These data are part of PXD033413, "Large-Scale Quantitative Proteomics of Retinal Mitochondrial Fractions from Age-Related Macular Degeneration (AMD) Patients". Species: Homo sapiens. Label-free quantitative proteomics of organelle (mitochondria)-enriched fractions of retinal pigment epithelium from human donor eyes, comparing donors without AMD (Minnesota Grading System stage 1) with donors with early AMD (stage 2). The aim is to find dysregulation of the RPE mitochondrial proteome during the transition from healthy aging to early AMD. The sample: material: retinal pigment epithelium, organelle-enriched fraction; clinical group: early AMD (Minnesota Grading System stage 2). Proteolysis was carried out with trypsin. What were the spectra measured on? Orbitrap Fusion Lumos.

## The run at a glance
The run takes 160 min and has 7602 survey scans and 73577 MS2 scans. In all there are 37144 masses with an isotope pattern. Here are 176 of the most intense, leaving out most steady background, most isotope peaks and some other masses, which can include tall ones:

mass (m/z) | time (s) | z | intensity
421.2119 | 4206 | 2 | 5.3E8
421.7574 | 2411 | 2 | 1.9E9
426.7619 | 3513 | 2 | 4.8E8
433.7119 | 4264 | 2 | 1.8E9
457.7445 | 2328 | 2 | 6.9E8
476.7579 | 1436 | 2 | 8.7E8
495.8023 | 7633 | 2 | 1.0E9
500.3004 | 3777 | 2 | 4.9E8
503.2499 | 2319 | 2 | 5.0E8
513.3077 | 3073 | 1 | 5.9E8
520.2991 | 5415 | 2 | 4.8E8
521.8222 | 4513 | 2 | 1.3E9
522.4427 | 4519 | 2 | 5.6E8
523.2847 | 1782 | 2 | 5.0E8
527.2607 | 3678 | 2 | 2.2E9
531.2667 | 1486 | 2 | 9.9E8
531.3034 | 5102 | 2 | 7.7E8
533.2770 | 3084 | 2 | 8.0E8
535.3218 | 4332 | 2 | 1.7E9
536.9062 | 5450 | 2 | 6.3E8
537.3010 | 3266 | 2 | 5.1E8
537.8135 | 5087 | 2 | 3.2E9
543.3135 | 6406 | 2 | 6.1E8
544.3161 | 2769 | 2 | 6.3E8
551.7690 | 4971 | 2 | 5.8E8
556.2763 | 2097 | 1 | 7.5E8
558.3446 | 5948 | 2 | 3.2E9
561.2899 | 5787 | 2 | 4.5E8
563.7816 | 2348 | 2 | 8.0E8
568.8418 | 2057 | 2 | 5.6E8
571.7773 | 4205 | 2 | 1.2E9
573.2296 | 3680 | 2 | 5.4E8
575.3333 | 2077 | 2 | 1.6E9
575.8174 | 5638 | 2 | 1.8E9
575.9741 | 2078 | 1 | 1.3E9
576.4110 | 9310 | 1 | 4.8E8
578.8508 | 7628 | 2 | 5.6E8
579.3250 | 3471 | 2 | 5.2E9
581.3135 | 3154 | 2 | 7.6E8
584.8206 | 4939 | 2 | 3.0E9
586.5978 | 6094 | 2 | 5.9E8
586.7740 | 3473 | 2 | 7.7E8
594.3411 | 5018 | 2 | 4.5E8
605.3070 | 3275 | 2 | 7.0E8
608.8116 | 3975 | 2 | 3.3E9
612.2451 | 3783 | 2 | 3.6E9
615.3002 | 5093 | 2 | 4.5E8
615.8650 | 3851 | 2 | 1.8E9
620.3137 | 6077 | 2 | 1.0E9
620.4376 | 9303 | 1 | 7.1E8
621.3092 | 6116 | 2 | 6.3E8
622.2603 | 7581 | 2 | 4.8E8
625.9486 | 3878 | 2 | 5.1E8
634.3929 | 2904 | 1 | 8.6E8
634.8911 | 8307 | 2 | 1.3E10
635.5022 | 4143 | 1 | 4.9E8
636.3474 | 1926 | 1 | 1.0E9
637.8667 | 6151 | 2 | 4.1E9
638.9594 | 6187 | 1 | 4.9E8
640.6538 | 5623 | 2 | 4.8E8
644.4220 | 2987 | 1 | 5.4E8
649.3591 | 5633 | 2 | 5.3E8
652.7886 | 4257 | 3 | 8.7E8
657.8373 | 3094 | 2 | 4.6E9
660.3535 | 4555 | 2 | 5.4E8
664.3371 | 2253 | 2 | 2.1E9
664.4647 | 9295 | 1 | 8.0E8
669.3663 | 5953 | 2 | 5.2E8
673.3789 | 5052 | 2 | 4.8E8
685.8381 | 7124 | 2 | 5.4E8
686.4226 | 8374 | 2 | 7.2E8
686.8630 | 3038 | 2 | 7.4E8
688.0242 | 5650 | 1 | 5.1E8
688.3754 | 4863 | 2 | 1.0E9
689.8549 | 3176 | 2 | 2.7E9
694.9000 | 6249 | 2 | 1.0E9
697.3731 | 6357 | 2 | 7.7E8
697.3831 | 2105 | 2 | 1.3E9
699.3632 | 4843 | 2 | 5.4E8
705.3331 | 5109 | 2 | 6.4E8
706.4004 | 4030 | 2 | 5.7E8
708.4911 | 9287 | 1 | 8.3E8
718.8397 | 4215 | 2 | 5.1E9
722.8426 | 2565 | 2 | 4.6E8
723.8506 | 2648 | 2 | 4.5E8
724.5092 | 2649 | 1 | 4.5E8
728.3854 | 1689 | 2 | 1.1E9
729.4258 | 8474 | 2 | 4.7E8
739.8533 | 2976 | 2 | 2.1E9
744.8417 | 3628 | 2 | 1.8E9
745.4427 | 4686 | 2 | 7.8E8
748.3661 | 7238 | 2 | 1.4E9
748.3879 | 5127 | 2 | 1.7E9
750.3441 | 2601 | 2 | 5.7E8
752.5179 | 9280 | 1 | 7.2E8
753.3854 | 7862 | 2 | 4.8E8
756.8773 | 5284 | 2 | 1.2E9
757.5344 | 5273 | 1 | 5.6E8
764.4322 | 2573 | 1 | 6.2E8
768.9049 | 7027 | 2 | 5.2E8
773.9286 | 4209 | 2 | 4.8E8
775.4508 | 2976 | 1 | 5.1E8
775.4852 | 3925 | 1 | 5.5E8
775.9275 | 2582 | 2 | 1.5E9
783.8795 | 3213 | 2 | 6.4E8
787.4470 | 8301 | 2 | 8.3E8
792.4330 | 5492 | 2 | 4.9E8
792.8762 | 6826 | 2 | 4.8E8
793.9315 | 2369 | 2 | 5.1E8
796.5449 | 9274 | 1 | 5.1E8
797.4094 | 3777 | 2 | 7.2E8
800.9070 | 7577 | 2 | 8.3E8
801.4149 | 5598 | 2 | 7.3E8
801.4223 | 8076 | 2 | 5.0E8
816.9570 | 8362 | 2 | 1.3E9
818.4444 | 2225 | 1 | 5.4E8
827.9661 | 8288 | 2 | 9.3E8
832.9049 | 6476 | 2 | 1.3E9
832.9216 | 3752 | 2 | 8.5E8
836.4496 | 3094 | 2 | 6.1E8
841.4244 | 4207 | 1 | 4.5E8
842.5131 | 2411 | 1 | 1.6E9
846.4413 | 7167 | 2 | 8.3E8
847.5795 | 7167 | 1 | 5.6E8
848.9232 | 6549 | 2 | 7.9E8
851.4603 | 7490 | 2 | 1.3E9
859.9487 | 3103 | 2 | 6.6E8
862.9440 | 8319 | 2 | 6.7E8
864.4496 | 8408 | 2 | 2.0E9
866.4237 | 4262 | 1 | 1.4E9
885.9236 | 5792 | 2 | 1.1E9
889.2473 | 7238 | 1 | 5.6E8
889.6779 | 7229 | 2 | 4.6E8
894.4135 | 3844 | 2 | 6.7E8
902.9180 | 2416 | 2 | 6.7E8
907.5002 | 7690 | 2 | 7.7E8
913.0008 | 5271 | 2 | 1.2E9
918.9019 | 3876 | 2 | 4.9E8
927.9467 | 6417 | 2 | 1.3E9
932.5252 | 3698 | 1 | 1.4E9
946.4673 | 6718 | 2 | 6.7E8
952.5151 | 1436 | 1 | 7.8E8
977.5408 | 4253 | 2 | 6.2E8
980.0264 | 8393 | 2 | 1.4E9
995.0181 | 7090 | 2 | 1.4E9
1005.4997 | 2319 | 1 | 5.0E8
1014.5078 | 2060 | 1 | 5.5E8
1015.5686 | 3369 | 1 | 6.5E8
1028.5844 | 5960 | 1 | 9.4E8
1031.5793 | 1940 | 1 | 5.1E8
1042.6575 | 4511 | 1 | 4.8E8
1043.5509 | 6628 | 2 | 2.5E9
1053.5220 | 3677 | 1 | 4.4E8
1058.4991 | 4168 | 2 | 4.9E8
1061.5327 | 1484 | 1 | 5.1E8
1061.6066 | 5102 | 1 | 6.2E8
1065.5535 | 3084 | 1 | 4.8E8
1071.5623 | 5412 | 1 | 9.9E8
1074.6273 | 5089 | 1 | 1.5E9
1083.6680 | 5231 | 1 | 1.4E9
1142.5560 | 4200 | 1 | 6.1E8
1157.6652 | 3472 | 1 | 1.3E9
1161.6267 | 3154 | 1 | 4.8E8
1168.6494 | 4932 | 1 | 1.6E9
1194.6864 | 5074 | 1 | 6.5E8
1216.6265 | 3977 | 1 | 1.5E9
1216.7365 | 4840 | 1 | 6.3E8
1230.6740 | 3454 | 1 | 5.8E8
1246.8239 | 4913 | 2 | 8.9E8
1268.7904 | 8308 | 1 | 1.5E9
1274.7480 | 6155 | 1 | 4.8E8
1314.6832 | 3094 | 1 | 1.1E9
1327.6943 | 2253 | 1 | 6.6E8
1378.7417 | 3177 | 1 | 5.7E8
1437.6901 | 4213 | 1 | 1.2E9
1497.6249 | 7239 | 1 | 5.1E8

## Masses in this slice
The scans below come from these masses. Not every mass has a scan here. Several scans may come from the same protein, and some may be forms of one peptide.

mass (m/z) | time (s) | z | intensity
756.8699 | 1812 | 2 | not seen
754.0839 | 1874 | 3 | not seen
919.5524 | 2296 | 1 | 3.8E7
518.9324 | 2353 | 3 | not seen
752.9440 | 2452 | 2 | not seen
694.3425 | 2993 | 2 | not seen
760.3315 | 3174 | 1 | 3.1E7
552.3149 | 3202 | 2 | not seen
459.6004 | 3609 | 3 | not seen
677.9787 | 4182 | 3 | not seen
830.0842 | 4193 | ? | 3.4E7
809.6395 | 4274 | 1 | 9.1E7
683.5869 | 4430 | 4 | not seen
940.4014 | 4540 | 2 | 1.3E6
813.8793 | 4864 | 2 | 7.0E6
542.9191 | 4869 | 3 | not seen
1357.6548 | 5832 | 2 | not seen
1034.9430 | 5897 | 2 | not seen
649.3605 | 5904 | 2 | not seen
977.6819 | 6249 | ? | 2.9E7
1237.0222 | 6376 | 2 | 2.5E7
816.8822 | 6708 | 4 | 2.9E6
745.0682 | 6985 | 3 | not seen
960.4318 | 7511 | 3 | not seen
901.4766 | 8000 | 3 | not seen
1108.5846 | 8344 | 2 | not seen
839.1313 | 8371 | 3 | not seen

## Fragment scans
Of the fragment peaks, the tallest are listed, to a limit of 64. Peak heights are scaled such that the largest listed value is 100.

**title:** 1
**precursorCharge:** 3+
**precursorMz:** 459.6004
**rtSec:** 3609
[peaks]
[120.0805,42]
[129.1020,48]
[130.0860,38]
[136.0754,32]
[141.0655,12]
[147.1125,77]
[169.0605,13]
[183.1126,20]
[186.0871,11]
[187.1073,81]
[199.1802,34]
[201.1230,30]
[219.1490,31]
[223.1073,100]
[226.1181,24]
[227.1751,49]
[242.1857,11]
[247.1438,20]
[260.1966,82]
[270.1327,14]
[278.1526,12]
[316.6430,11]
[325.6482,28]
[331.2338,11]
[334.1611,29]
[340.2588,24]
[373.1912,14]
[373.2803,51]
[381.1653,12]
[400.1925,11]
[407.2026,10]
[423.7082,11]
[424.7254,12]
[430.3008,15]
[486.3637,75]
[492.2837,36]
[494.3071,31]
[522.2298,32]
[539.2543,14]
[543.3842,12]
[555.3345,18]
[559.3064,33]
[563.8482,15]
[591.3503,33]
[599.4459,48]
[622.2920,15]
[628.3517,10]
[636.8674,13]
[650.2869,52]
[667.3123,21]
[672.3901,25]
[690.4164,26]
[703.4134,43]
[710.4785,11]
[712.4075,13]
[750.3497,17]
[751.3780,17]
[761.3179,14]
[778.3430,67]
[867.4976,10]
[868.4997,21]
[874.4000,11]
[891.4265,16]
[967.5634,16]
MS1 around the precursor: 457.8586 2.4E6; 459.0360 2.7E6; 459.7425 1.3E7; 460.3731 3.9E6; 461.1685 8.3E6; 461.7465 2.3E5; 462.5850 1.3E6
Peak identities:
* 129.1020 = y1-H2O+
* 130.0860 = y1-NH3+
* 136.0754 = immonium Y
* 147.1125 = y1+
* 199.1802 = int LL-CO
* 223.1073 = a2+
* 227.1751 = int LL
* 242.1857 = y2-H2O+
* 260.1966 = y2+
* 316.6430 = b5-H2O++
* 325.6482 = b5++
* 340.2588 = int LLL
* 373.2803 = y3+
* 381.1653 = b6-NH3++
* 400.1925 = int RDQ
* 407.2026 = b3+
* 486.3637 = y4+
* 522.2298 = b4+
* 555.3345 = y9-NH3++
* 559.3064 = b9++
* 563.8482 = y9++
* 599.4459 = y5+
* 622.2920 = a5+
* 636.8674 = y10-NH3++
* 650.2869 = b5+
* 710.4785 = y6-NH3+
* 750.3497 = a6+
* 761.3179 = b6-NH3+
* 778.3430 = b6+
* 874.4000 = b7-NH3+
* 891.4265 = b7+
Proposed peptides:
* SYRDQQLLLLK (confident, 99%)
Protein: Acyl-CoA:lysophosphatidylglycerol acyltransferase 1 (LPGAT1, Q92604)

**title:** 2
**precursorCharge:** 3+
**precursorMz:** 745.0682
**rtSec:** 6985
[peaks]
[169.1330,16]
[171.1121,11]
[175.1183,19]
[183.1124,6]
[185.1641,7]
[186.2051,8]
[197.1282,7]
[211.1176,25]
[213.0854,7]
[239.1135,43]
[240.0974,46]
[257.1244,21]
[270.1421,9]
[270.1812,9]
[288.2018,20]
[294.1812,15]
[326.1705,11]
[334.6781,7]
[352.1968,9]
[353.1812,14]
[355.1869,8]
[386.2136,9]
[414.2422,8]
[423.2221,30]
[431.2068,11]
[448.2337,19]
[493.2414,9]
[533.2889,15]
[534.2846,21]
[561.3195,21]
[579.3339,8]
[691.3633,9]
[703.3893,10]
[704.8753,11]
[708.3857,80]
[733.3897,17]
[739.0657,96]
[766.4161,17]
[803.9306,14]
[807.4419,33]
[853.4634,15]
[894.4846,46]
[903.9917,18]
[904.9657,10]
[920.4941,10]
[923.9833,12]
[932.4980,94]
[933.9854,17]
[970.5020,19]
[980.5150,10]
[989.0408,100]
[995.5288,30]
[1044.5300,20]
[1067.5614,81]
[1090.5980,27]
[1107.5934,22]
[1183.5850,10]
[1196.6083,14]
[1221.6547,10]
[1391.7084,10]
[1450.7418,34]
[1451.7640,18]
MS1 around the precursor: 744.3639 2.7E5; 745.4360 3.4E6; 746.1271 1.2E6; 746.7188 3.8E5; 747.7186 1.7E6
Peak identities:
* 171.1121 = int LG
* 175.1183 = y1+
* 239.1135 = b2-H2O+
* 240.0974 = b2-NH3+
* 257.1244 = b2+
* 288.2018 = y2+
* 352.1968 = b3-H2O+
* 353.1812 = b3-NH3+
* 414.2422 = int GTVR
* 431.2068 = y3-NH3+
* 448.2337 = y3+
* 561.3195 = y4+
* 691.3633 = y5-NH3+
* 704.8753 = b14-H2O++
* 708.3857 = y5+
* 739.0657 = precursor-H2O+++
* 766.4161 = b7-NH3+
* 803.9306 = y14++
* 807.4419 = y6+
* 853.4634 = y15++
* 894.4846 = y7+
* 903.9917 = y16++
* 920.4941 = b9-NH3+
* 923.9833 = y17-NH3++
* 932.4980 = y17++
* 980.5150 = y18-NH3++
* 989.0408 = y18++
* 995.5288 = y8+
* 1090.5980 = b11-NH3+
* 1183.5850 = y10+
* 1450.7418 = y13+
Proposed peptides:
* QQLGTVRPGLGMTSVFIC[Carbamidomethyl]LR (confident, 99%)
Protein: All-trans-retinol 13,14-reductase (RETSAT, Q6NUM9)

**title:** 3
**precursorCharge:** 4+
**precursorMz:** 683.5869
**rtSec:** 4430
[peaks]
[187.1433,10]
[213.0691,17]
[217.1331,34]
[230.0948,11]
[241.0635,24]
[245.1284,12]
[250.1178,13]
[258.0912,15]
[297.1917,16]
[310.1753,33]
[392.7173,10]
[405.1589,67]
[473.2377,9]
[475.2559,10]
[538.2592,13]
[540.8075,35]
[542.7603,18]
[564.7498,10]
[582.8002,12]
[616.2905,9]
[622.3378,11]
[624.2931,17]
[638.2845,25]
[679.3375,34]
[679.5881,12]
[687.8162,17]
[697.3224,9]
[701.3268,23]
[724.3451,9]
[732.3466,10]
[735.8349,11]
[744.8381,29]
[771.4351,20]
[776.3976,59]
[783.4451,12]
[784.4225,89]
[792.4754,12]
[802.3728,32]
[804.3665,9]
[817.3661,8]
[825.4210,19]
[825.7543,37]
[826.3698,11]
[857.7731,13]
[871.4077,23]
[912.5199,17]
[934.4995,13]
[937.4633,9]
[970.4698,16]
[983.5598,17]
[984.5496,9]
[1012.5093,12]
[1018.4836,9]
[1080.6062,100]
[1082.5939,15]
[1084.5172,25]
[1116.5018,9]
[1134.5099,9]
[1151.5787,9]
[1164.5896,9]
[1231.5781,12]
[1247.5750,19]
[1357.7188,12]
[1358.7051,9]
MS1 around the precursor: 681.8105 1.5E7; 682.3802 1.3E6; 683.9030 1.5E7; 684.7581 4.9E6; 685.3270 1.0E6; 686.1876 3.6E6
Peak identities:
* 217.1331 = int PF-CO
* 230.0948 = a2+
* 245.1284 = int PF
* 258.0912 = b2+
* 297.1917 = int PAK
* 310.1753 = y2+
* 392.7173 = y6++
* 405.1589 = b3+
* 473.2377 = y3+
* 475.2559 = int PTLY
* 540.8075 = y9++
* 564.7498 = b10++
* 622.3378 = y10++
* 638.2845 = b11++
* 679.3375 = precursor-NH3++++
* 679.5881 = precursor-NH3++++ M+1
* 687.8162 = b12++
* 735.8349 = b13-H2O++
* 744.8381 = b13++
* 776.3976 = y20+++
* 784.4225 = y6+
* 817.3661 = b14-H2O++
* 825.4210 = y21+++
* 825.7543 = y21+++ M+1
* 826.3698 = b14++
* 857.7731 = y22+++
* 912.5199 = y7+
* 983.5598 = y8+
* 1080.6062 = y9+
* 1357.7188 = y11+
Proposed peptides:
* C[Carbamidomethyl]PFPSRPDNGFVNYPAKPTLYYK (confident, 99%)
Protein: Beta-2-glycoprotein 1 (APOH, P02749)

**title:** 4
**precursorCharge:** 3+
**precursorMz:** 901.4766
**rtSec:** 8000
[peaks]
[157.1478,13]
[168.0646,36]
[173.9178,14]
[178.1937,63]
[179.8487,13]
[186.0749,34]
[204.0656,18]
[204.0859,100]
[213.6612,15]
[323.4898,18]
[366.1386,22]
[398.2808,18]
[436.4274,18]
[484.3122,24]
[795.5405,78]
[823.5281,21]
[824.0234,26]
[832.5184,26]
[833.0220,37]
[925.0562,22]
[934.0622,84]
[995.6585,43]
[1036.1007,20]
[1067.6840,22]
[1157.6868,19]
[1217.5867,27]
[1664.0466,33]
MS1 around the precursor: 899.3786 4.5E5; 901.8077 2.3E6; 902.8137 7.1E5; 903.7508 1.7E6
Peak identities:
* 168.0646 = HexNAc-2H2O
* 186.0749 = HexNAc-H2O
* 204.0859 = HexNAc
* 366.1386 = HexHexNAc
* 398.2808 = y7++
* 484.3122 = b4+
* 795.5405 = y7+
* 832.5184 = Y0++
* 833.0220 = Y0++ M+1
* 934.0622 = Y1++
* 995.6585 = y9+
* 1664.0466 = Y0+
Proposed peptides:
* ELKLNASLPALLLIR carrying about 1038 Da of N-glycan of unsettled composition (fairly confident, 90%)
Protein: V-type proton ATPase subunit S1 (ATP6AP1, Q15904)

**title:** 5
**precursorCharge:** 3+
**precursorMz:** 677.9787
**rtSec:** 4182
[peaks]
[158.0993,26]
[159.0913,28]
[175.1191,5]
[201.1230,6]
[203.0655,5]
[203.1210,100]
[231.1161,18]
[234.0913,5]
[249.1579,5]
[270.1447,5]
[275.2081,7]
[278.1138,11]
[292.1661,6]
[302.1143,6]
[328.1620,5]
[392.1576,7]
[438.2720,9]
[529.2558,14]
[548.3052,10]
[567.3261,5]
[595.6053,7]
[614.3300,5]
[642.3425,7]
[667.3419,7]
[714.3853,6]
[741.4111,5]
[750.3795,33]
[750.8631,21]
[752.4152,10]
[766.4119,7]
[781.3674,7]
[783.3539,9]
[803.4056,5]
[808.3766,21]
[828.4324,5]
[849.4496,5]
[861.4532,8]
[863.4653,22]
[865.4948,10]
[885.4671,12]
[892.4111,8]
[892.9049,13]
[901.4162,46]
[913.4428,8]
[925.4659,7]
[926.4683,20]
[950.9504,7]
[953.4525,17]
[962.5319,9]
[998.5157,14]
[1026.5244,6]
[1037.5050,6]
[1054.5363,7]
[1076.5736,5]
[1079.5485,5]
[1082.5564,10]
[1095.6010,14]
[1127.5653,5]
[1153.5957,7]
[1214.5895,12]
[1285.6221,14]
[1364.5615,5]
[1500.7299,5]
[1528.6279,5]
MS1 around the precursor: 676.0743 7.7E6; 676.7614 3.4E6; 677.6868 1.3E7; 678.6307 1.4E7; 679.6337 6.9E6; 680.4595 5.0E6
Peak identities:
* 159.0913 = immonium W
* 203.0655 = int DS
* 203.1210 = a2+
* 231.1161 = b2+
* 275.2081 = y2+
* 292.1661 = int YK
* 302.1143 = int WD
* 438.2720 = y3+
* 714.3853 = y5+
* 750.8631 = y12++
* 808.3766 = y13++
* 861.4532 = y6+
* 892.4111 = y14-H2O++
* 892.9049 = y14-NH3++
* 901.4162 = y14++
* 950.9504 = y15++
* 998.5157 = y7+
* 1127.5653 = y8+
* 1214.5895 = y9+
* 1285.6221 = y10+
* 1500.7299 = y12+
Proposed peptides:
* MVWDSQASEHFFEYKK (confident, 99%)
Protein: Chitinase domain-containing protein 1 (CHID1, Q9BWS9)
Probable co-eluting peptide: C[Carbamidomethyl]TPLGSVLPPC[Carbamidomethyl]R/2 at m/z 678.84, with y1+ 175.1191, y4+ 529.2558, y5+ 642.3425, y6+ 741.4111, b8+ 828.4324, y8+ 885.4671, y10+ 1095.6010

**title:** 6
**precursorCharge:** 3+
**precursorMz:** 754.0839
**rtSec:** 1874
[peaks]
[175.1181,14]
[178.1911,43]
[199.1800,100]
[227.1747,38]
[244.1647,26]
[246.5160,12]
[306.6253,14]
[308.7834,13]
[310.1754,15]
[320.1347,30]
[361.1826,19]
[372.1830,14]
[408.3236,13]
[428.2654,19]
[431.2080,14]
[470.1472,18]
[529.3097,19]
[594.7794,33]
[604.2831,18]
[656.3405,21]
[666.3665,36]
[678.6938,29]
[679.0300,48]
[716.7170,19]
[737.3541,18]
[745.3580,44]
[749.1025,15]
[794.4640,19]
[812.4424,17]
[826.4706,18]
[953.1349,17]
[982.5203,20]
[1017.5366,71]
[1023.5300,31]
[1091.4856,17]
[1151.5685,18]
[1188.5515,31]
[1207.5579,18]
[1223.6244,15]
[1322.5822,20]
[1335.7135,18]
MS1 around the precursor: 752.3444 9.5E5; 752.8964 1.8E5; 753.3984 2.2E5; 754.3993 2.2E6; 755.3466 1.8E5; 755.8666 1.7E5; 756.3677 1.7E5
Peak identities:
* 175.1181 = y1+
* 199.1800 = a2+
* 227.1747 = b2+
* 428.2654 = y4+
* 529.3097 = y5+
* 666.3665 = y6+
* 678.6938 = y19+++
* 679.0300 = y19+++ M+1
* 794.4640 = y7+
* 826.4706 = b8+
* 1017.5366 = y19++
* 1023.5300 = y9+
* 1335.7135 = y12+
Proposed peptides:
* IIAGDKEVVIAQNDKHTGPVR (fairly confident, 90%)
Protein: Protein transport protein Sec31A (SEC31A, O94979)

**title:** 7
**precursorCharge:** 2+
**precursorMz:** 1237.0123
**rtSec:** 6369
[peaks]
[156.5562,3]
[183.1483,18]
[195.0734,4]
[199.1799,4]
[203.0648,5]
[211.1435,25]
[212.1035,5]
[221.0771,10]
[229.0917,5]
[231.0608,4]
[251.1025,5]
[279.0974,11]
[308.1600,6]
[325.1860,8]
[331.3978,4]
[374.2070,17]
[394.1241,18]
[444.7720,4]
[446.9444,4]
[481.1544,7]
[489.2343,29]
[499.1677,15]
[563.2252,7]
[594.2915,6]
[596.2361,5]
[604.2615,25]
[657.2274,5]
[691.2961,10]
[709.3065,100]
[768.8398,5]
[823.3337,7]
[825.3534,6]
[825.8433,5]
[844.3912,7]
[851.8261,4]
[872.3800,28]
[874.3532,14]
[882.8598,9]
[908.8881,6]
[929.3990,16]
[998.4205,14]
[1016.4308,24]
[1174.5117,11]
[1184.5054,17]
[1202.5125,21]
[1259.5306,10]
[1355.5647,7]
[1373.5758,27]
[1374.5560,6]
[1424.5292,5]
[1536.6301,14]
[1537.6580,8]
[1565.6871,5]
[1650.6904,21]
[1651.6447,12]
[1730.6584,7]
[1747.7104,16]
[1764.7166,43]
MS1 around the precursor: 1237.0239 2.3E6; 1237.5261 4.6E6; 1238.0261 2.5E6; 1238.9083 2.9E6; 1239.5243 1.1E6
Peak identities:
* 183.1483 = int PL-CO
* 199.1799 = a2+
* 203.0648 = y2-H2O+
* 211.1435 = int PL
* 212.1035 = int NP
* 221.0771 = y2+
* 229.0917 = int NN
* 231.0608 = int DD
* 251.1025 = int DY-CO
* 279.0974 = int DY
* 325.1860 = int NPL
* 374.2070 = int PLY
* 394.1241 = int YDD
* 481.1544 = y4-H2O+
* 489.2343 = int PLYD
* 499.1677 = y4+
* 594.2915 = b5+
* 604.2615 = int PLYDD
* 691.2961 = b6-H2O+
* 709.3065 = b6+
* 823.3337 = y7+
* 825.8433 = b14++
* 872.3800 = b7+
* 874.3532 = b15-NH3++
* 882.8598 = b15++
* 929.3990 = b8+
* 998.4205 = b9-H2O+
* 1016.4308 = b9+
* 1174.5117 = a10+
* 1184.5054 = b20++
* 1202.5125 = b10+
* 1259.5306 = b11+
* 1355.5647 = b12-H2O+
* 1373.5758 = b12+
* 1536.6301 = b13+
* 1650.6904 = b14+
* 1747.7104 = b15-NH3+
* 1764.7166 = b15+
Proposed peptides:
* LLDDHDYGSWGNYNNPLYDDS (confident, 99%)
Protein: Prostate androgen-regulated mucin-like protein 1 (PARM1, Q6UWI2)

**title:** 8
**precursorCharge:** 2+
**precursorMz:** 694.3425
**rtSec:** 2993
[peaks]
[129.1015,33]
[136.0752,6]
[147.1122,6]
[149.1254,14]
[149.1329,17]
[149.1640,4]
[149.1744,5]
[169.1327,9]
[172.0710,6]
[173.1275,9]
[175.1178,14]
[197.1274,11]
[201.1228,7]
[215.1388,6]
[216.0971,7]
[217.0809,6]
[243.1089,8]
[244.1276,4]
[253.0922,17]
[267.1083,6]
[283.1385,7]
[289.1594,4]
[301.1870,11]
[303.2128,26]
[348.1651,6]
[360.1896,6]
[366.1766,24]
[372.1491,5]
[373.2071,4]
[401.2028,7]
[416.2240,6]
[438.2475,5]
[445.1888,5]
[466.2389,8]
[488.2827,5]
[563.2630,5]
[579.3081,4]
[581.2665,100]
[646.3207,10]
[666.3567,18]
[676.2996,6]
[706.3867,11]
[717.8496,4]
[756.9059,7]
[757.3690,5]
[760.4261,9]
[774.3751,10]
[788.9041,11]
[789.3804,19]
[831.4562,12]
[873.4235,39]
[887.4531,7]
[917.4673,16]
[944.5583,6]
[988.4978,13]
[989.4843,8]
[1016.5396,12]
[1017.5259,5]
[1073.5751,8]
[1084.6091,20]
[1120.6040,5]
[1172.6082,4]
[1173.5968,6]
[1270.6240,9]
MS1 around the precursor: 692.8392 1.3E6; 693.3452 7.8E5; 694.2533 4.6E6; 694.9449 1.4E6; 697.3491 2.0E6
Peak identities:
* 172.0710 = b2+
* 175.1178 = y1+
* 243.1089 = b3+
* 289.1594 = y2+
* 372.1491 = b4+
* 676.2996 = y5+
* 789.3804 = y6+
* 917.4673 = y7+
* 1016.5396 = y8+
Proposed peptides:
* GNAEVKLEEENR (fairly confident, 90%)
Protein: B-cell receptor-associated protein 31 (BCAP31, P51572)

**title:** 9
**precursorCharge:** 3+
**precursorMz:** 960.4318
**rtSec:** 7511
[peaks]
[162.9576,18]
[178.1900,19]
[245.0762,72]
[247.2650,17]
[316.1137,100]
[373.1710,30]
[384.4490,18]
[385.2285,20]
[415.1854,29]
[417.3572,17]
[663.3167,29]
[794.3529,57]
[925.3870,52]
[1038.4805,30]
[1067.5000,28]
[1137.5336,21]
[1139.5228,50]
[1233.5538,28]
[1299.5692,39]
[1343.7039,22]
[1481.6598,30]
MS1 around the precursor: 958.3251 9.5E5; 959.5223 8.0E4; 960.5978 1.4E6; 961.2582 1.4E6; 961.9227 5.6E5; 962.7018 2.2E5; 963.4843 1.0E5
Peak identities:
* 245.0762 = b2+
* 316.1137 = b3+
* 373.1710 = y3-NH3+
* 415.1854 = b4+
* 663.3167 = y5+
* 794.3529 = y6+
* 925.3870 = y7+
* 1038.4805 = y8+
* 1137.5336 = b10+
* 1139.5228 = y9+
* 1299.5692 = y10+
* 1481.6598 = b14+
Proposed peptides:
* DEAVMLVNHQATGDVC[Carbamidomethyl]TLMMC[Carbamidomethyl]LQDK (fairly confident, 90%)
Protein: Acyl-CoA:lysophosphatidylglycerol acyltransferase 1 (LPGAT1, Q92604)

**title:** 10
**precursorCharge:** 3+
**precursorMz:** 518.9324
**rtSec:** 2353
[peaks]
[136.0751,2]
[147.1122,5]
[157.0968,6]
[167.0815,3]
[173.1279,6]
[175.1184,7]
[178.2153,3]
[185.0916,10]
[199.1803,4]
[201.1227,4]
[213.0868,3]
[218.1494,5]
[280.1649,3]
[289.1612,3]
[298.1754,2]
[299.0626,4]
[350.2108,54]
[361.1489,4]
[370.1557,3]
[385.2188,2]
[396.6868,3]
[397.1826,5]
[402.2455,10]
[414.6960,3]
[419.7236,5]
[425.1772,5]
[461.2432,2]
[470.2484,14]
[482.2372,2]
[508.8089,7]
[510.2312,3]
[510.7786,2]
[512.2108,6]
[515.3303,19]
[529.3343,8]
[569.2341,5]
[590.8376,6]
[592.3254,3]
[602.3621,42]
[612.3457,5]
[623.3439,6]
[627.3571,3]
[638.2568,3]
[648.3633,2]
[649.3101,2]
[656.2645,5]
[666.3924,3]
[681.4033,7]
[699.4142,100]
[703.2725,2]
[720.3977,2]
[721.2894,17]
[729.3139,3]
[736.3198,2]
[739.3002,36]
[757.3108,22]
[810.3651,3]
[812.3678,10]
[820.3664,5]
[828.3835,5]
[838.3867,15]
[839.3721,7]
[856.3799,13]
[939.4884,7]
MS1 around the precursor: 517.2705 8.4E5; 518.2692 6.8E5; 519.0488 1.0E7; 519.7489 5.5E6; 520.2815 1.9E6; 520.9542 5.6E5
Peak identities:
* 157.0968 = int PS-CO
* 167.0815 = int PS-H2O
* 173.1279 = int TV-CO
* 175.1184 = y1+
* 185.0916 = int PS
* 201.1227 = int TV
* 280.1649 = int TVP-H2O
* 289.1612 = y2+
* 298.1754 = int TVP
* 350.2108 = y6++
* 370.1557 = b8-H2O++
* 385.2188 = y3-NH3+
* 397.1826 = a4+
* 402.2455 = y3+
* 425.1772 = b4+
* 512.2108 = b5+
* 515.3303 = y4+
* 569.2341 = b6+
* 602.3621 = y5+
* 638.2568 = b7-H2O+
* 656.2645 = b7+
* 681.4033 = y6-H2O+
* 699.4142 = y6+
* 729.3139 = a8+
* 739.3002 = b8-H2O+
* 757.3108 = b8+
* 828.3835 = a9+
* 856.3799 = b9+
Proposed peptides:
* GTEHSGSTVPSILNR (confident, 99%)
Protein: V-type proton ATPase 116 kDa subunit a 1 (ATP6V0A1, Q93050)

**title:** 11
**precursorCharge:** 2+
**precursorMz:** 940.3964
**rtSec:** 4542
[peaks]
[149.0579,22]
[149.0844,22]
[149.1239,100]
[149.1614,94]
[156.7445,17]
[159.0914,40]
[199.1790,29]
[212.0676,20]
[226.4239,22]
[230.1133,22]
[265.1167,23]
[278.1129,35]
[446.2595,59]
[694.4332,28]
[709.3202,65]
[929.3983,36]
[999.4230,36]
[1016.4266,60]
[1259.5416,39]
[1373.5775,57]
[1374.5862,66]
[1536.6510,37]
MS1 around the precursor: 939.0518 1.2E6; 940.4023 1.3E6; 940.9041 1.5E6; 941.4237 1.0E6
Against scan 7, the neutral mass is about 593.23 Da lighter. The peaks in common include that scan's b6+, b8+, b9+, b11+, b12+ and b13+.
Peak identities:
* 159.0914 = immonium W
* 199.1790 = a2+
* 230.1133 = y2+
* 278.1129 = int NY
* 709.3202 = b6+
* 929.3983 = b8+
* 1016.4266 = b9+
* 1259.5416 = b11+
* 1373.5775 = b12+
* 1374.5862 = b12+ M+1
* 1536.6510 = b13+
Proposed peptides:
* LLDDHDYGSWGNYNNP (fairly confident, 90%)
Protein: Prostate androgen-regulated mucin-like protein 1 (PARM1, Q6UWI2)

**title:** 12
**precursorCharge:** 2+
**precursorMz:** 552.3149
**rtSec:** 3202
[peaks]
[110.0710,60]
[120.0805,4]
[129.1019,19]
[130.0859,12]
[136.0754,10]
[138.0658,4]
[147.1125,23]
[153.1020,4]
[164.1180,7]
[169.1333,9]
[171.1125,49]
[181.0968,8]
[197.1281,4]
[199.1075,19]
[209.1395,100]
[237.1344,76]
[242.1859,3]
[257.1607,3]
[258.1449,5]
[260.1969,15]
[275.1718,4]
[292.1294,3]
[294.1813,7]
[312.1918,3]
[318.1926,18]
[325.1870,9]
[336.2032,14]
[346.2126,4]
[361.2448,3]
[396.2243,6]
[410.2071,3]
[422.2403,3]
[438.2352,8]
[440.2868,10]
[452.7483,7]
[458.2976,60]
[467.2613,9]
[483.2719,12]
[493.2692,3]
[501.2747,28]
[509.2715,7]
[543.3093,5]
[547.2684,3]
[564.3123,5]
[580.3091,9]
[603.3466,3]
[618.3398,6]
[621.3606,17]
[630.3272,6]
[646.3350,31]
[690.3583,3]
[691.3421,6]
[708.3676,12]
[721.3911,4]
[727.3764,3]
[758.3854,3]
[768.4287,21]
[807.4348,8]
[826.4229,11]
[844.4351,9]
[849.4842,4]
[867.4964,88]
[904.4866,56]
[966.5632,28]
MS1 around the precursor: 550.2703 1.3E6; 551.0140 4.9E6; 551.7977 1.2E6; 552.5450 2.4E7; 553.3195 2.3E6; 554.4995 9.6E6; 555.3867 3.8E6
Peak identities:
* 110.0710 = immonium H
* 120.0805 = immonium F
* 129.1019 = y1-H2O+
* 130.0859 = y1-NH3+
* 136.0754 = immonium Y
* 147.1125 = y1+
* 171.1125 = int PT-CO
* 181.0968 = int PT-H2O
* 199.1075 = int PT
* 209.1395 = a2+
* 237.1344 = b2+
* 242.1859 = y2-H2O+
* 260.1969 = y2+
* 294.1813 = int PTL-H2O
* 312.1918 = int PTL
* 318.1926 = b3-H2O+
* 336.2032 = b3+
* 346.2126 = int VVF
* 361.2448 = y3+
* 410.2071 = int VFY
* 440.2868 = y4-H2O+
* 458.2976 = y4+
* 483.2719 = b4+
* 543.3093 = precursor-H2O++
* 603.3466 = y5-H2O+
* 618.3398 = a5+
* 621.3606 = y5+
* 646.3350 = b5+
* 768.4287 = y6+
* 826.4229 = b7-H2O+
* 844.4351 = b7+
* 849.4842 = y7-H2O+
* 867.4964 = y7+
* 966.5632 = y8+
Proposed peptides:
* HVVFYPTLK (confident, 99%)
Protein: Chitinase domain-containing protein 1 (CHID1, Q9BWS9)

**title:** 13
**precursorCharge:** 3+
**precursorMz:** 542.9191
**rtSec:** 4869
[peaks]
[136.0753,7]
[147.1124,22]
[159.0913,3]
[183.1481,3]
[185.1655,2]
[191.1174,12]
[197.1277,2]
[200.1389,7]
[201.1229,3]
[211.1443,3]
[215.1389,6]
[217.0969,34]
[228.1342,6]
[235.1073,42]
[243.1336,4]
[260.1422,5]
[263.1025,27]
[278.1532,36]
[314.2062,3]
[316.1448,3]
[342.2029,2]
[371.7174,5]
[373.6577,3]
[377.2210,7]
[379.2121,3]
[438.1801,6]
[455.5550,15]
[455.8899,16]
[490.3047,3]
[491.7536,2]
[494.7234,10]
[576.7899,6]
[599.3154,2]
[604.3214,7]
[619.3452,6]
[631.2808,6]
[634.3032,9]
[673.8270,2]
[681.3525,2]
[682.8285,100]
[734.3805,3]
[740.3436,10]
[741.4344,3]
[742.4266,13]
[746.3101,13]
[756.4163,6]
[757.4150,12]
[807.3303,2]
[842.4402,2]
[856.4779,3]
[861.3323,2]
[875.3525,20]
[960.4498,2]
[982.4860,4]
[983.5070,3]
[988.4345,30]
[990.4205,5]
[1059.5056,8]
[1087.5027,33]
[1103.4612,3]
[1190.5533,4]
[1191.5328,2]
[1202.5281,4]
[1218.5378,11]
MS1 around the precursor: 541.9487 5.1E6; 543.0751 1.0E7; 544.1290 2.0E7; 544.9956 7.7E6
Peak identities:
* 147.1124 = y1+
* 215.1389 = int EL-CO
* 235.1073 = a2+
* 243.1336 = int EL
* 260.1422 = y2-H2O+
* 263.1025 = b2+
* 278.1532 = y2+
* 316.1448 = b5++
* 342.2029 = int ELV
* 377.2210 = y3+
* 455.5550 = y11+++
* 455.8899 = y11+++ M+1
* 490.3047 = y4+
* 576.7899 = y9++
* 619.3452 = y5+
* 631.2808 = b5+
* 634.3032 = y10++
* 673.8270 = y11-H2O++
* 682.8285 = y11++
* 734.3805 = y6+
* 740.3436 = y12++
* 746.3101 = int PDRFDD
Proposed peptides:
* FDPDRFDDELVMK (confident, 98%)
Protein: Cytochrome P450 20A1 (CYP20A1, Q6UW02)

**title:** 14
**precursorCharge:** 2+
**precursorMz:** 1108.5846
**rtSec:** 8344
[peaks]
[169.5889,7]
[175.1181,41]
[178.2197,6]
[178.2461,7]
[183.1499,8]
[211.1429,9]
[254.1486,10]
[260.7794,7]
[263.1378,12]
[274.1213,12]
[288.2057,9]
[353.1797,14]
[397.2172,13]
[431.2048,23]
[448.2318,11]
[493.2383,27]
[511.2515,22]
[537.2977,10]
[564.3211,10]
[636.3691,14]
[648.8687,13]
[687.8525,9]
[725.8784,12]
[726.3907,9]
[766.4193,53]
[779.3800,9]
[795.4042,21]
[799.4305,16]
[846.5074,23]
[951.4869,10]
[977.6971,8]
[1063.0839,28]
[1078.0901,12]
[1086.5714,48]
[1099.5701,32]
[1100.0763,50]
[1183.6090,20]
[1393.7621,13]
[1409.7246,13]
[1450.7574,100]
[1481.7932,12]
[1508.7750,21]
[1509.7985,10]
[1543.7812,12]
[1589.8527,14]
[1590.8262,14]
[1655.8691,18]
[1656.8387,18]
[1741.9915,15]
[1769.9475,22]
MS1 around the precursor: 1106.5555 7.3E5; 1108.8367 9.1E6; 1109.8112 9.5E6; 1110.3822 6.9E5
Compared with scan 2, the neutral mass is about 17.03 Da lighter. Shared peaks include scan 2's y1+, y2+, y3+, y10+ and y13+.
Peak identities:
* 175.1181 = y1+
* 274.1213 = int IC[Carbamidomethyl]
* 288.2057 = y2+
* 353.1797 = b3+
* 431.2048 = y3-NH3+
* 448.2318 = y3+
* 493.2383 = b5-H2O+
* 511.2515 = b5+
* 537.2977 = b11-NH3++
* 725.8784 = y13++
* 766.4193 = b7+
* 795.4042 = y14-NH3++
* 1099.5701 = precursor-H2O++
* 1100.0763 = precursor-NH3++
* 1183.6090 = y10+
* 1409.7246 = b14+
* 1450.7574 = y13+
* 1508.7750 = b15+
* 1589.8527 = y14-NH3+
* 1655.8691 = b16+
Proposed peptides:
* [Gln->pyro-Glu]-QQLGTVRPGLGMTSVFIC[Carbamidomethyl]LR (confident, 99%)
Protein: All-trans-retinol 13,14-reductase (RETSAT, Q6NUM9)

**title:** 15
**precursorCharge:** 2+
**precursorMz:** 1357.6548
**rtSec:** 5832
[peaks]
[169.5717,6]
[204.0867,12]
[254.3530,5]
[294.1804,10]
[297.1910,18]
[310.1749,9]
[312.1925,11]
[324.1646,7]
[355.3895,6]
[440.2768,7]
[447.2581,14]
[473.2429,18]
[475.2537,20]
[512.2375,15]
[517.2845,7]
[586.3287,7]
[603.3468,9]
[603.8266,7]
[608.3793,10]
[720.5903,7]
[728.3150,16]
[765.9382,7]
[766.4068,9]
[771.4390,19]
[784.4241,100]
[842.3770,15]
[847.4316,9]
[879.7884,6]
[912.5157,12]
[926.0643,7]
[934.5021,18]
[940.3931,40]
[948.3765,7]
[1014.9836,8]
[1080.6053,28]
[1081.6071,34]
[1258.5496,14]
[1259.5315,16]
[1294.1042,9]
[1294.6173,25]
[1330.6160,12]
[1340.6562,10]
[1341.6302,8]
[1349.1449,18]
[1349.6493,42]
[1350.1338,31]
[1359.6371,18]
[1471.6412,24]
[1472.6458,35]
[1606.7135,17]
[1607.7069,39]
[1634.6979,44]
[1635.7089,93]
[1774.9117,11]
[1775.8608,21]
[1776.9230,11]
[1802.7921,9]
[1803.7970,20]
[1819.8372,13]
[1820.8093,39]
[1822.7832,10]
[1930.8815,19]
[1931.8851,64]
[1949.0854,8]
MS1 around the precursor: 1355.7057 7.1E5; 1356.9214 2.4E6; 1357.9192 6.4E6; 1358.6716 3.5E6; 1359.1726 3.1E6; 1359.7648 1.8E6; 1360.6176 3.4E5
Peak identities:
* 294.1804 = int PTL-H2O
* 297.1910 = int PAK
* 310.1749 = y2+
* 312.1925 = int PTL
* 473.2429 = y3+
* 475.2537 = int PTLY
* 586.3287 = y4+
* 608.3793 = int PAKPTL
* 728.3150 = b6+
* 766.4068 = y6-H2O+
* 784.4241 = y6+
* 912.5157 = y7+
* 940.3931 = b8+
* 1080.6053 = y9+
* 1081.6071 = y9+ M+1
* 1349.1449 = precursor-NH3++
* 1349.6493 = precursor-NH3++ M+1
* 1471.6412 = b13+
* 1472.6458 = b13+ M+1
* 1606.7135 = a14+
* 1634.6979 = b14+
* 1774.9117 = y15+
* 1802.7921 = b16+
* 1930.8815 = b17+
Proposed peptides:
* C[Pyro-carbamidomethyl]PFPSRPDNGFVNYPAKPTLYYK (doubtful, 35%)
Protein: Beta-2-glycoprotein 1 (APOH, P02749), if the peptide is right

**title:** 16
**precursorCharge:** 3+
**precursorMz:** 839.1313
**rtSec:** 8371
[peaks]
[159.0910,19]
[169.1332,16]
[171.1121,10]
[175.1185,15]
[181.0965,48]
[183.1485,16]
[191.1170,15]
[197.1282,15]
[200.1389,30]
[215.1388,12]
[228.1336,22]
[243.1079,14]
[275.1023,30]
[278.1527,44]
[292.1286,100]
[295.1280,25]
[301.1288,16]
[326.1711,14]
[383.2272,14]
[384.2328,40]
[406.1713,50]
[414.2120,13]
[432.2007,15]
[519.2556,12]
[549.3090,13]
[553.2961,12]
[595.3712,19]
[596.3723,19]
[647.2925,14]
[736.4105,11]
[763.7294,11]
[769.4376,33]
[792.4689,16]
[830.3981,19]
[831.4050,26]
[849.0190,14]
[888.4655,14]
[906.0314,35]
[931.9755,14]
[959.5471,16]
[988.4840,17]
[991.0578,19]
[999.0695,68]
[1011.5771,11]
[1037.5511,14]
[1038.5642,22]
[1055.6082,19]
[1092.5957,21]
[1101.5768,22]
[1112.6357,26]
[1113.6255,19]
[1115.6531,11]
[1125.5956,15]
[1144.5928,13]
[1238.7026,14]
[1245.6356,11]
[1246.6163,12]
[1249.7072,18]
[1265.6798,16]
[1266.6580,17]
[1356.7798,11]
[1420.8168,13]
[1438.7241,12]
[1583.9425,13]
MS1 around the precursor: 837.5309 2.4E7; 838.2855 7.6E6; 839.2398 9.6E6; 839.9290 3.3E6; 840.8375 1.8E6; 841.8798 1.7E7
Peak identities:
* 159.0910 = immonium W
* 275.1023 = b2-NH3+
* 278.1527 = y2+
* 292.1286 = b2+
* 406.1713 = b3+
* 414.2120 = int NIW
* 519.2556 = b4+
* 549.3090 = y5+
* 792.4689 = y14++
* 849.0190 = y15++
* 906.0314 = y16++
* 959.5471 = y9+
* 999.0695 = y17++
* 1055.6082 = y18++
* 1112.6357 = y19++
* 1115.6531 = y10+
* 1583.9425 = y14+
Proposed peptides:
* YQNIWNINLQLRPSLITGIMK (confident, 99%)
Protein: Glutathione S-transferase kappa 1 (GSTK1, Q9Y2Q3)

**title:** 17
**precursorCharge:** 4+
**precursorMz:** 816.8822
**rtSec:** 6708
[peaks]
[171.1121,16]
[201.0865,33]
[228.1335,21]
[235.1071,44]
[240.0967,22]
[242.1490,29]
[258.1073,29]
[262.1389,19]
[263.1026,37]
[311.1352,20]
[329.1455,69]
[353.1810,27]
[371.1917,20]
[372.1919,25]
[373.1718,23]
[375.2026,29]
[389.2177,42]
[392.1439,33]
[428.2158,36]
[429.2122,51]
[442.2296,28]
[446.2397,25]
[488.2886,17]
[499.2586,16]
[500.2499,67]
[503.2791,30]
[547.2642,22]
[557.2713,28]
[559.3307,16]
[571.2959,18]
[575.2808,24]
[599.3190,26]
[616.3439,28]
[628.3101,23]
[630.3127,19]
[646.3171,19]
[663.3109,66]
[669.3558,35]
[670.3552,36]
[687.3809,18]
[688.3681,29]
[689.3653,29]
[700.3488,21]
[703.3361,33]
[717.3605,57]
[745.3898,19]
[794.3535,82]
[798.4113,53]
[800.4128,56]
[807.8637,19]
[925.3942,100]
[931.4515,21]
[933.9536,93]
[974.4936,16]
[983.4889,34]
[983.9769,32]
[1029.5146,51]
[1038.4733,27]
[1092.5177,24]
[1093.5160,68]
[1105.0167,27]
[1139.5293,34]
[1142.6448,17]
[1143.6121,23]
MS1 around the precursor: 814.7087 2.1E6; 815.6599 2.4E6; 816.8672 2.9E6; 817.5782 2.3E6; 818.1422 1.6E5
Relative to scan 9, this peptide measures about 385.23 Da heavier. Shared peaks include scan 9's y5+, y6+, y7+, y8+ and y9+. Shifted by that mass: that scan's b2+ to 630.3127 (b6+ here), b4+ to 800.4128 (b8+ here).
Peak identities:
* 171.1121 = b2+
* 262.1389 = y2+
* 372.1919 = y3-H2O+
* 373.1718 = y3-NH3+
* 503.2791 = y4+
* 630.3127 = b6+
* 663.3109 = y5+
* 794.3535 = y6+
* 800.4128 = b8+
* 925.3942 = y7+
* 931.4515 = b9+
* 933.9536 = b18++
* 974.4936 = b19-H2O++
* 983.4889 = b19++
* 1038.4733 = y8+
* 1105.0167 = b21-H2O++
* 1139.5293 = y9+
* 1143.6121 = b11+
Proposed peptides:
* AVSKDEAVMLVNHQATGDVC[Carbamidomethyl]TLMMC[Carbamidomethyl]LQDK (confident, 99%)
Protein: Acyl-CoA:lysophosphatidylglycerol acyltransferase 1 (LPGAT1, Q92604)

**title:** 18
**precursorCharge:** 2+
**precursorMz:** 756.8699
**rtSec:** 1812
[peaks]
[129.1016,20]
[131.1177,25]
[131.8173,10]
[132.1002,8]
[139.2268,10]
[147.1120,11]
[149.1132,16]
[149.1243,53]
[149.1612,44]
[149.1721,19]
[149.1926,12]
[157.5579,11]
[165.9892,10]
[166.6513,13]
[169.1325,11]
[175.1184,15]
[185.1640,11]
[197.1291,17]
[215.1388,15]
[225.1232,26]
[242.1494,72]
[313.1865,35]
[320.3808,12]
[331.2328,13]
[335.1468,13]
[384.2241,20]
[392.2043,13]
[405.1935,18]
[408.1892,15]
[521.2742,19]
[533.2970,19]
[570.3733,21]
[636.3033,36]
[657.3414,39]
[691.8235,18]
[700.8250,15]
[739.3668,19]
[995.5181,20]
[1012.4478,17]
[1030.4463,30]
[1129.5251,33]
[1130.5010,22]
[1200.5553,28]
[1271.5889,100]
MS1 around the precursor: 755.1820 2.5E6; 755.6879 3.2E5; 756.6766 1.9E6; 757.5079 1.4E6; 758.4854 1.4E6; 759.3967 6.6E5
Peak identities:
* 225.1232 = b2-NH3+
* 242.1494 = b2+
* 313.1865 = b3+
* 384.2241 = b4+
* 405.1935 = y3+
* 533.2970 = y4+
* 636.3033 = y12++
* 691.8235 = y13-NH3++
* 1012.4478 = y9-H2O+
* 1030.4463 = y9+
* 1129.5251 = y10+
* 1200.5553 = y11+
* 1271.5889 = y12+
Proposed peptides:
* LQAAVD[Dehydrated]GPMDKKEE (doubtful, 20%)
* LQAAVDGPMD[Dehydrated]KKEE (doubtful, 20%)
The peaks do not settle the modification site.
Protein: B-cell receptor-associated protein 31 (BCAP31, P51572), if the peptide is right

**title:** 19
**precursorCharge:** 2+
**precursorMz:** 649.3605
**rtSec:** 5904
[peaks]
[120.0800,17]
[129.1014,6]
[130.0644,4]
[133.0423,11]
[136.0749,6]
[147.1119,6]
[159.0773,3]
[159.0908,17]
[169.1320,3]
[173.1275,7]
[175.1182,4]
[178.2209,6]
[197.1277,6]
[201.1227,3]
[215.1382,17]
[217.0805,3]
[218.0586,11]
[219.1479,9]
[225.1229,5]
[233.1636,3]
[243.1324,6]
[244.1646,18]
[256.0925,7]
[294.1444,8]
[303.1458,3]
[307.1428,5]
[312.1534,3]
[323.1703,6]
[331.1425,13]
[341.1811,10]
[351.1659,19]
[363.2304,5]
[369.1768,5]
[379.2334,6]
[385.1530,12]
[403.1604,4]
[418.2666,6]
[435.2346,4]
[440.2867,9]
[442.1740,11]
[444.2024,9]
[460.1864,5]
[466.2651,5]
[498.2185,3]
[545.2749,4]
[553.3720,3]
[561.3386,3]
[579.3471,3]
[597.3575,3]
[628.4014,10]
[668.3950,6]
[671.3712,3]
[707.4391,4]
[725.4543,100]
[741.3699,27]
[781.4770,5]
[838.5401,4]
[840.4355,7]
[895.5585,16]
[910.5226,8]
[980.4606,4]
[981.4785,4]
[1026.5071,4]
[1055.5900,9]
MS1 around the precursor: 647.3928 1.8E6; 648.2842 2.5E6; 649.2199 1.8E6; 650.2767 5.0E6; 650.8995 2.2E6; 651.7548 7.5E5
Peak identities:
* 129.1014 = y1-H2O+
* 133.0423 = immonium C(cam)
* 147.1119 = y1+
* 215.1382 = a2+
* 225.1229 = b2-H2O+
* 243.1324 = b2+
* 331.1425 = int LC[Carbamidomethyl]G
* 363.2304 = y7++
* 379.2334 = int PPIA
* 385.1530 = b3-H2O+
* 403.1604 = b3+
* 418.2666 = y4+
* 442.1740 = b4-H2O+
* 460.1864 = b4+
* 466.2651 = int PPIAS
* 579.3471 = int PPIASL
* 628.4014 = y6+
* 707.4391 = y7-H2O+
* 725.4543 = y7+
* 838.5401 = y8+
* 895.5585 = y9+
* 1055.5900 = y10+
Proposed peptides:
* ELC[Carbamidomethyl]GLPPIASLK (confident, 99%)
Protein: Inactive phospholipase C-like protein 1 (PLCL1, Q15111)
Probable co-eluting peptide: EGSIEIDIPVPK/2 at m/z 648.85, with y2+ 244.1646, y4+ 440.2867, y5+ 553.3720, y6+ 668.3950, y7+ 781.4770, y8+ 910.5226

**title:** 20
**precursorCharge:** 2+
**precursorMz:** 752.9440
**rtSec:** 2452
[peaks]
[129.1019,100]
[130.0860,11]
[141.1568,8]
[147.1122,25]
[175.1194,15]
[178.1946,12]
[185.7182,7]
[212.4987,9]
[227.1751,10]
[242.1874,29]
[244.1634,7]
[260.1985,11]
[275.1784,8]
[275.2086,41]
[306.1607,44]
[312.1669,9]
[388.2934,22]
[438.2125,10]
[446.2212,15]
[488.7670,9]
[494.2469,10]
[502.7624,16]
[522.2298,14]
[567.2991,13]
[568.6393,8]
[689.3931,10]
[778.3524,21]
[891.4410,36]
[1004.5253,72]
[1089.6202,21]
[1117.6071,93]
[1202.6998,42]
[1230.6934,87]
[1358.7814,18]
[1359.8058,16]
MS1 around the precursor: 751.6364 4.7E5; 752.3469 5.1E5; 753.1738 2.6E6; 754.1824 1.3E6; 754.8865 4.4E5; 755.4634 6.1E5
Relative to scan 1, this peptide measures about 128.09 Da heavier. The peaks in common include scan 1's b4+, b6+, b7+ and y1+. Moved by the same mass: scan 1's y2+ to 388.2934 (y3+ here).
Peak identities:
* 129.1019 = y1-H2O+
* 130.0860 = y1-NH3+
* 147.1122 = y1+
* 227.1751 = int LL
* 242.1874 = int LK
* 275.2086 = y2+
* 388.2934 = y3+
* 446.2212 = b7++
* 494.2469 = b8-NH3++
* 502.7624 = b8++
* 522.2298 = b4+
* 778.3524 = b6+
* 891.4410 = b7+
* 1004.5253 = b8+
* 1117.6071 = b9+
* 1202.6998 = a10+
* 1230.6934 = b10+
* 1358.7814 = b11+
Proposed peptides:
* SYRDQQLLLLKK (confident, 99%)
Protein: Acyl-CoA:lysophosphatidylglycerol acyltransferase 1 (LPGAT1, Q92604)

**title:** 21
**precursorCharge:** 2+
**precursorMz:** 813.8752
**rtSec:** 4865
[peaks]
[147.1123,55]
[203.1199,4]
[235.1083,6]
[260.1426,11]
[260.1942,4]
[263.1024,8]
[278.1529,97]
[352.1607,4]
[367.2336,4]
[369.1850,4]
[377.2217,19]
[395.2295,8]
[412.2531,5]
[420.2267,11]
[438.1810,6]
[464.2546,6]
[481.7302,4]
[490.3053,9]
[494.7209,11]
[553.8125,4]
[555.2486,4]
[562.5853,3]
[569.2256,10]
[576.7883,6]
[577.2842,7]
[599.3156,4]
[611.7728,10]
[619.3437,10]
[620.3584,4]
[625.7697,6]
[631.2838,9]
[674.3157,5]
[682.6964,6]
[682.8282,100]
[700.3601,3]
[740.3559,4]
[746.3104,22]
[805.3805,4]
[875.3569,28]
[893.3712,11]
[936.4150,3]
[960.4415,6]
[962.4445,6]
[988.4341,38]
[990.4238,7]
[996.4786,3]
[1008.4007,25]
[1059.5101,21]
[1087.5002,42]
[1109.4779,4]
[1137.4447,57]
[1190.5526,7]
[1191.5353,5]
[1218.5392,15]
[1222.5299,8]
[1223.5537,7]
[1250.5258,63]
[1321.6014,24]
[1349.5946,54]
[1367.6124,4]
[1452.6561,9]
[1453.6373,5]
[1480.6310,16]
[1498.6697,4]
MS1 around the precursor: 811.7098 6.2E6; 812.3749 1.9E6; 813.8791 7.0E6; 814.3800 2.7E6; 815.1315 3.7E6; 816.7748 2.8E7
Same neutral mass as scan 13, at another charge and at about the same time. The peaks in common include that scan's b5+, y1+, y2+, y3+, y4+, y5+, y9++ and y11++.
Peak identities:
* 147.1123 = y1+
* 235.1083 = a2+
* 260.1426 = y2-H2O+
* 263.1024 = b2+
* 278.1529 = y2+
* 369.1850 = int PDR
* 377.2217 = y3+
* 438.1810 = b7-H2O++
* 490.3053 = y4+
* 569.2256 = b9++
* 576.7883 = y9++
* 619.3437 = y5+
* 625.7697 = b10++
* 631.2838 = b5+
* 674.3157 = y11-NH3++
* 682.8282 = y11++
* 746.3104 = int PDRFDD
* 875.3569 = b7-H2O+
* 893.3712 = b7+
* 996.4786 = y8+
* 1008.4007 = b8+
* 1137.4447 = b9+
* 1222.5299 = a10+
* 1250.5258 = b10+
* 1321.6014 = a11+
* 1349.5946 = b11+
* 1480.6310 = b12+
Proposed peptides:
* FDPDRFDDELVMK (confident, 98%)
Protein: Cytochrome P450 20A1 (CYP20A1, Q6UW02)

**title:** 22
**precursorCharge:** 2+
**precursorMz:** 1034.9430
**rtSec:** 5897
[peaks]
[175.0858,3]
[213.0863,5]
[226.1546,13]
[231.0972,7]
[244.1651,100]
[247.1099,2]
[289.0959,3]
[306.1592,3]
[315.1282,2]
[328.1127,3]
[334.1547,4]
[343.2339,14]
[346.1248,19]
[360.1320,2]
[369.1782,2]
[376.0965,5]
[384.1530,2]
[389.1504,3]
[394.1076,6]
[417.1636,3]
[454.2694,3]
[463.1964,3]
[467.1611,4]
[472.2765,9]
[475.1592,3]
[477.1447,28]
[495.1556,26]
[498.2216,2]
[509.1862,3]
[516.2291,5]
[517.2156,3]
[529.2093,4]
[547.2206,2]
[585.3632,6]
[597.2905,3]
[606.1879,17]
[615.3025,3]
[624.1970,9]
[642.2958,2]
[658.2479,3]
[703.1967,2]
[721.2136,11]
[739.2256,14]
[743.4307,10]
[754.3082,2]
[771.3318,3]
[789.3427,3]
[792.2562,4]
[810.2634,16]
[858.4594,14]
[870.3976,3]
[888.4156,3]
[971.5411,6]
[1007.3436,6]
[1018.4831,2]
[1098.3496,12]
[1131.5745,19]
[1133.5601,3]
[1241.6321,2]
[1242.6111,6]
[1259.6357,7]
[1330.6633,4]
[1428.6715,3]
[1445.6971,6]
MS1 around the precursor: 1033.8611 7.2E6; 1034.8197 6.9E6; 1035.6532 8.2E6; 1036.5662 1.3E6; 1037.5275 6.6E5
Peak identities:
* 213.0863 = int TE-H2O
* 226.1546 = y2-H2O+
* 231.0972 = int TE
* 244.1651 = y2+
* 289.0959 = int QC[Carbamidomethyl]
* 315.1282 = int DAQ
* 328.1127 = int TED-H2O
* 343.2339 = y3+
* 346.1248 = int TED
* 360.1320 = int AQC[Carbamidomethyl]
* 376.0965 = b3-H2O+
* 389.1504 = int C[Carbamidomethyl]ID
* 394.1076 = b3+
* 417.1636 = int TEDA
* 454.2694 = y4-H2O+
* 467.1611 = a4+
* 472.2765 = y4+
* 475.1592 = int DAQC[Carbamidomethyl]
* 477.1447 = b4-H2O+
* 495.1556 = b4+
* 509.1862 = int YTED
* 585.3632 = y5+
* 606.1879 = b5-H2O+
* 624.1970 = b5+
* 721.2136 = b6-H2O+
* 739.2256 = b6+
* 743.4307 = y7+
* 792.2562 = b7-H2O+
* 810.2634 = b7+
* 858.4594 = y8+
* 971.5411 = y9+
* 1098.3496 = b9+
* 1131.5745 = y10+
* 1241.6321 = y11-H2O+
* 1242.6111 = y11-NH3+
* 1259.6357 = y11+
* 1330.6633 = y12+
* 1428.6715 = y13-NH3+
* 1445.6971 = y13+
Proposed peptides:
* C[Pyro-carbamidomethyl]SYTEDAQC[Carbamidomethyl]IDGTIEVPK (leaning, 70%)
Protein: Beta-2-glycoprotein 1 (APOH, P02749), if the peptide is right

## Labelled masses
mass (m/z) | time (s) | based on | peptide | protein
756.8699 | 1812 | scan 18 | LQAAVD[Dehydrated]GPMDKKEE (only a guess) | BCAP31, if the peptide is right
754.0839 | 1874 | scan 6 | IIAGDKEVVIAQNDKHTGPVR | SEC31A
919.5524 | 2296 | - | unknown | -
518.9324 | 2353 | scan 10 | GTEHSGSTVPSILNR | ATP6V0A1
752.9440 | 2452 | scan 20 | SYRDQQLLLLKK | LPGAT1
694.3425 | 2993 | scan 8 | GNAEVKLEEENR | BCAP31
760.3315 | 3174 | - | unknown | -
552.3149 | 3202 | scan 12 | HVVFYPTLK | CHID1
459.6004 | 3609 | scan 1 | SYRDQQLLLLK | LPGAT1
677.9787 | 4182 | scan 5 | MVWDSQASEHFFEYKK | CHID1
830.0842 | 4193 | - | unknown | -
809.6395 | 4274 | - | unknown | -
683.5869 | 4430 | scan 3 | C[Carbamidomethyl]PFPSRPDNGFVNYPAKPTLYYK | APOH
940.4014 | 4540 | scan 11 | LLDDHDYGSWGNYNNP | PARM1
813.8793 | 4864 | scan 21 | FDPDRFDDELVMK | CYP20A1
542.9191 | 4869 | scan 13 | FDPDRFDDELVMK | CYP20A1
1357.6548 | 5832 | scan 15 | C[Pyro-carbamidomethyl]PFPSRPDNGFVNYPAKPTLYYK (only a guess) | APOH, if the peptide is right
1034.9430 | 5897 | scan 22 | C[Pyro-carbamidomethyl]SYTEDAQC[Carbamidomethyl]IDGTIEVPK (uncertain) | APOH, if the peptide is right
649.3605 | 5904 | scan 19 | ELC[Carbamidomethyl]GLPPIASLK | PLCL1
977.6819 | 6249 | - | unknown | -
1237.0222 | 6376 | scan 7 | LLDDHDYGSWGNYNNPLYDDS | PARM1
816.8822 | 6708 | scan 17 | AVSKDEAVMLVNHQATGDVC[Carbamidomethyl]TLMMC[Carbamidomethyl]LQDK | LPGAT1
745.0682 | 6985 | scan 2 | QQLGTVRPGLGMTSVFIC[Carbamidomethyl]LR | RETSAT
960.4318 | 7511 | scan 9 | DEAVMLVNHQATGDVC[Carbamidomethyl]TLMMC[Carbamidomethyl]LQDK | LPGAT1
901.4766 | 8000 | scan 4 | ELKLNASLPALLLIR, glycosylated (about 1038 Da of glycan, composition uncertain) | ATP6AP1
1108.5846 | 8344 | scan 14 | [Gln->pyro-Glu]-QQLGTVRPGLGMTSVFIC[Carbamidomethyl]LR | RETSAT
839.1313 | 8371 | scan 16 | YQNIWNINLQLRPSLITGIMK | GSTK1

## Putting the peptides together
- Scans 1, 9, 17 and 20: 4 peptides of Acyl-CoA:lysophosphatidylglycerol acyltransferase 1 (LPGAT1, Q92604). These scans cover residues 89-117 and 154-165 of its 370 residues.
- Scans 5 and 12: 2 peptides of Chitinase domain-containing protein 1 (CHID1, Q9BWS9). These scans cover residues 332-347 and 353-361 of its 393 residues.
- Scans 7 and 11: 2 peptides of Prostate androgen-regulated mucin-like protein 1 (PARM1, Q6UWI2). These scans cover residues 290-310 of its 310 residues.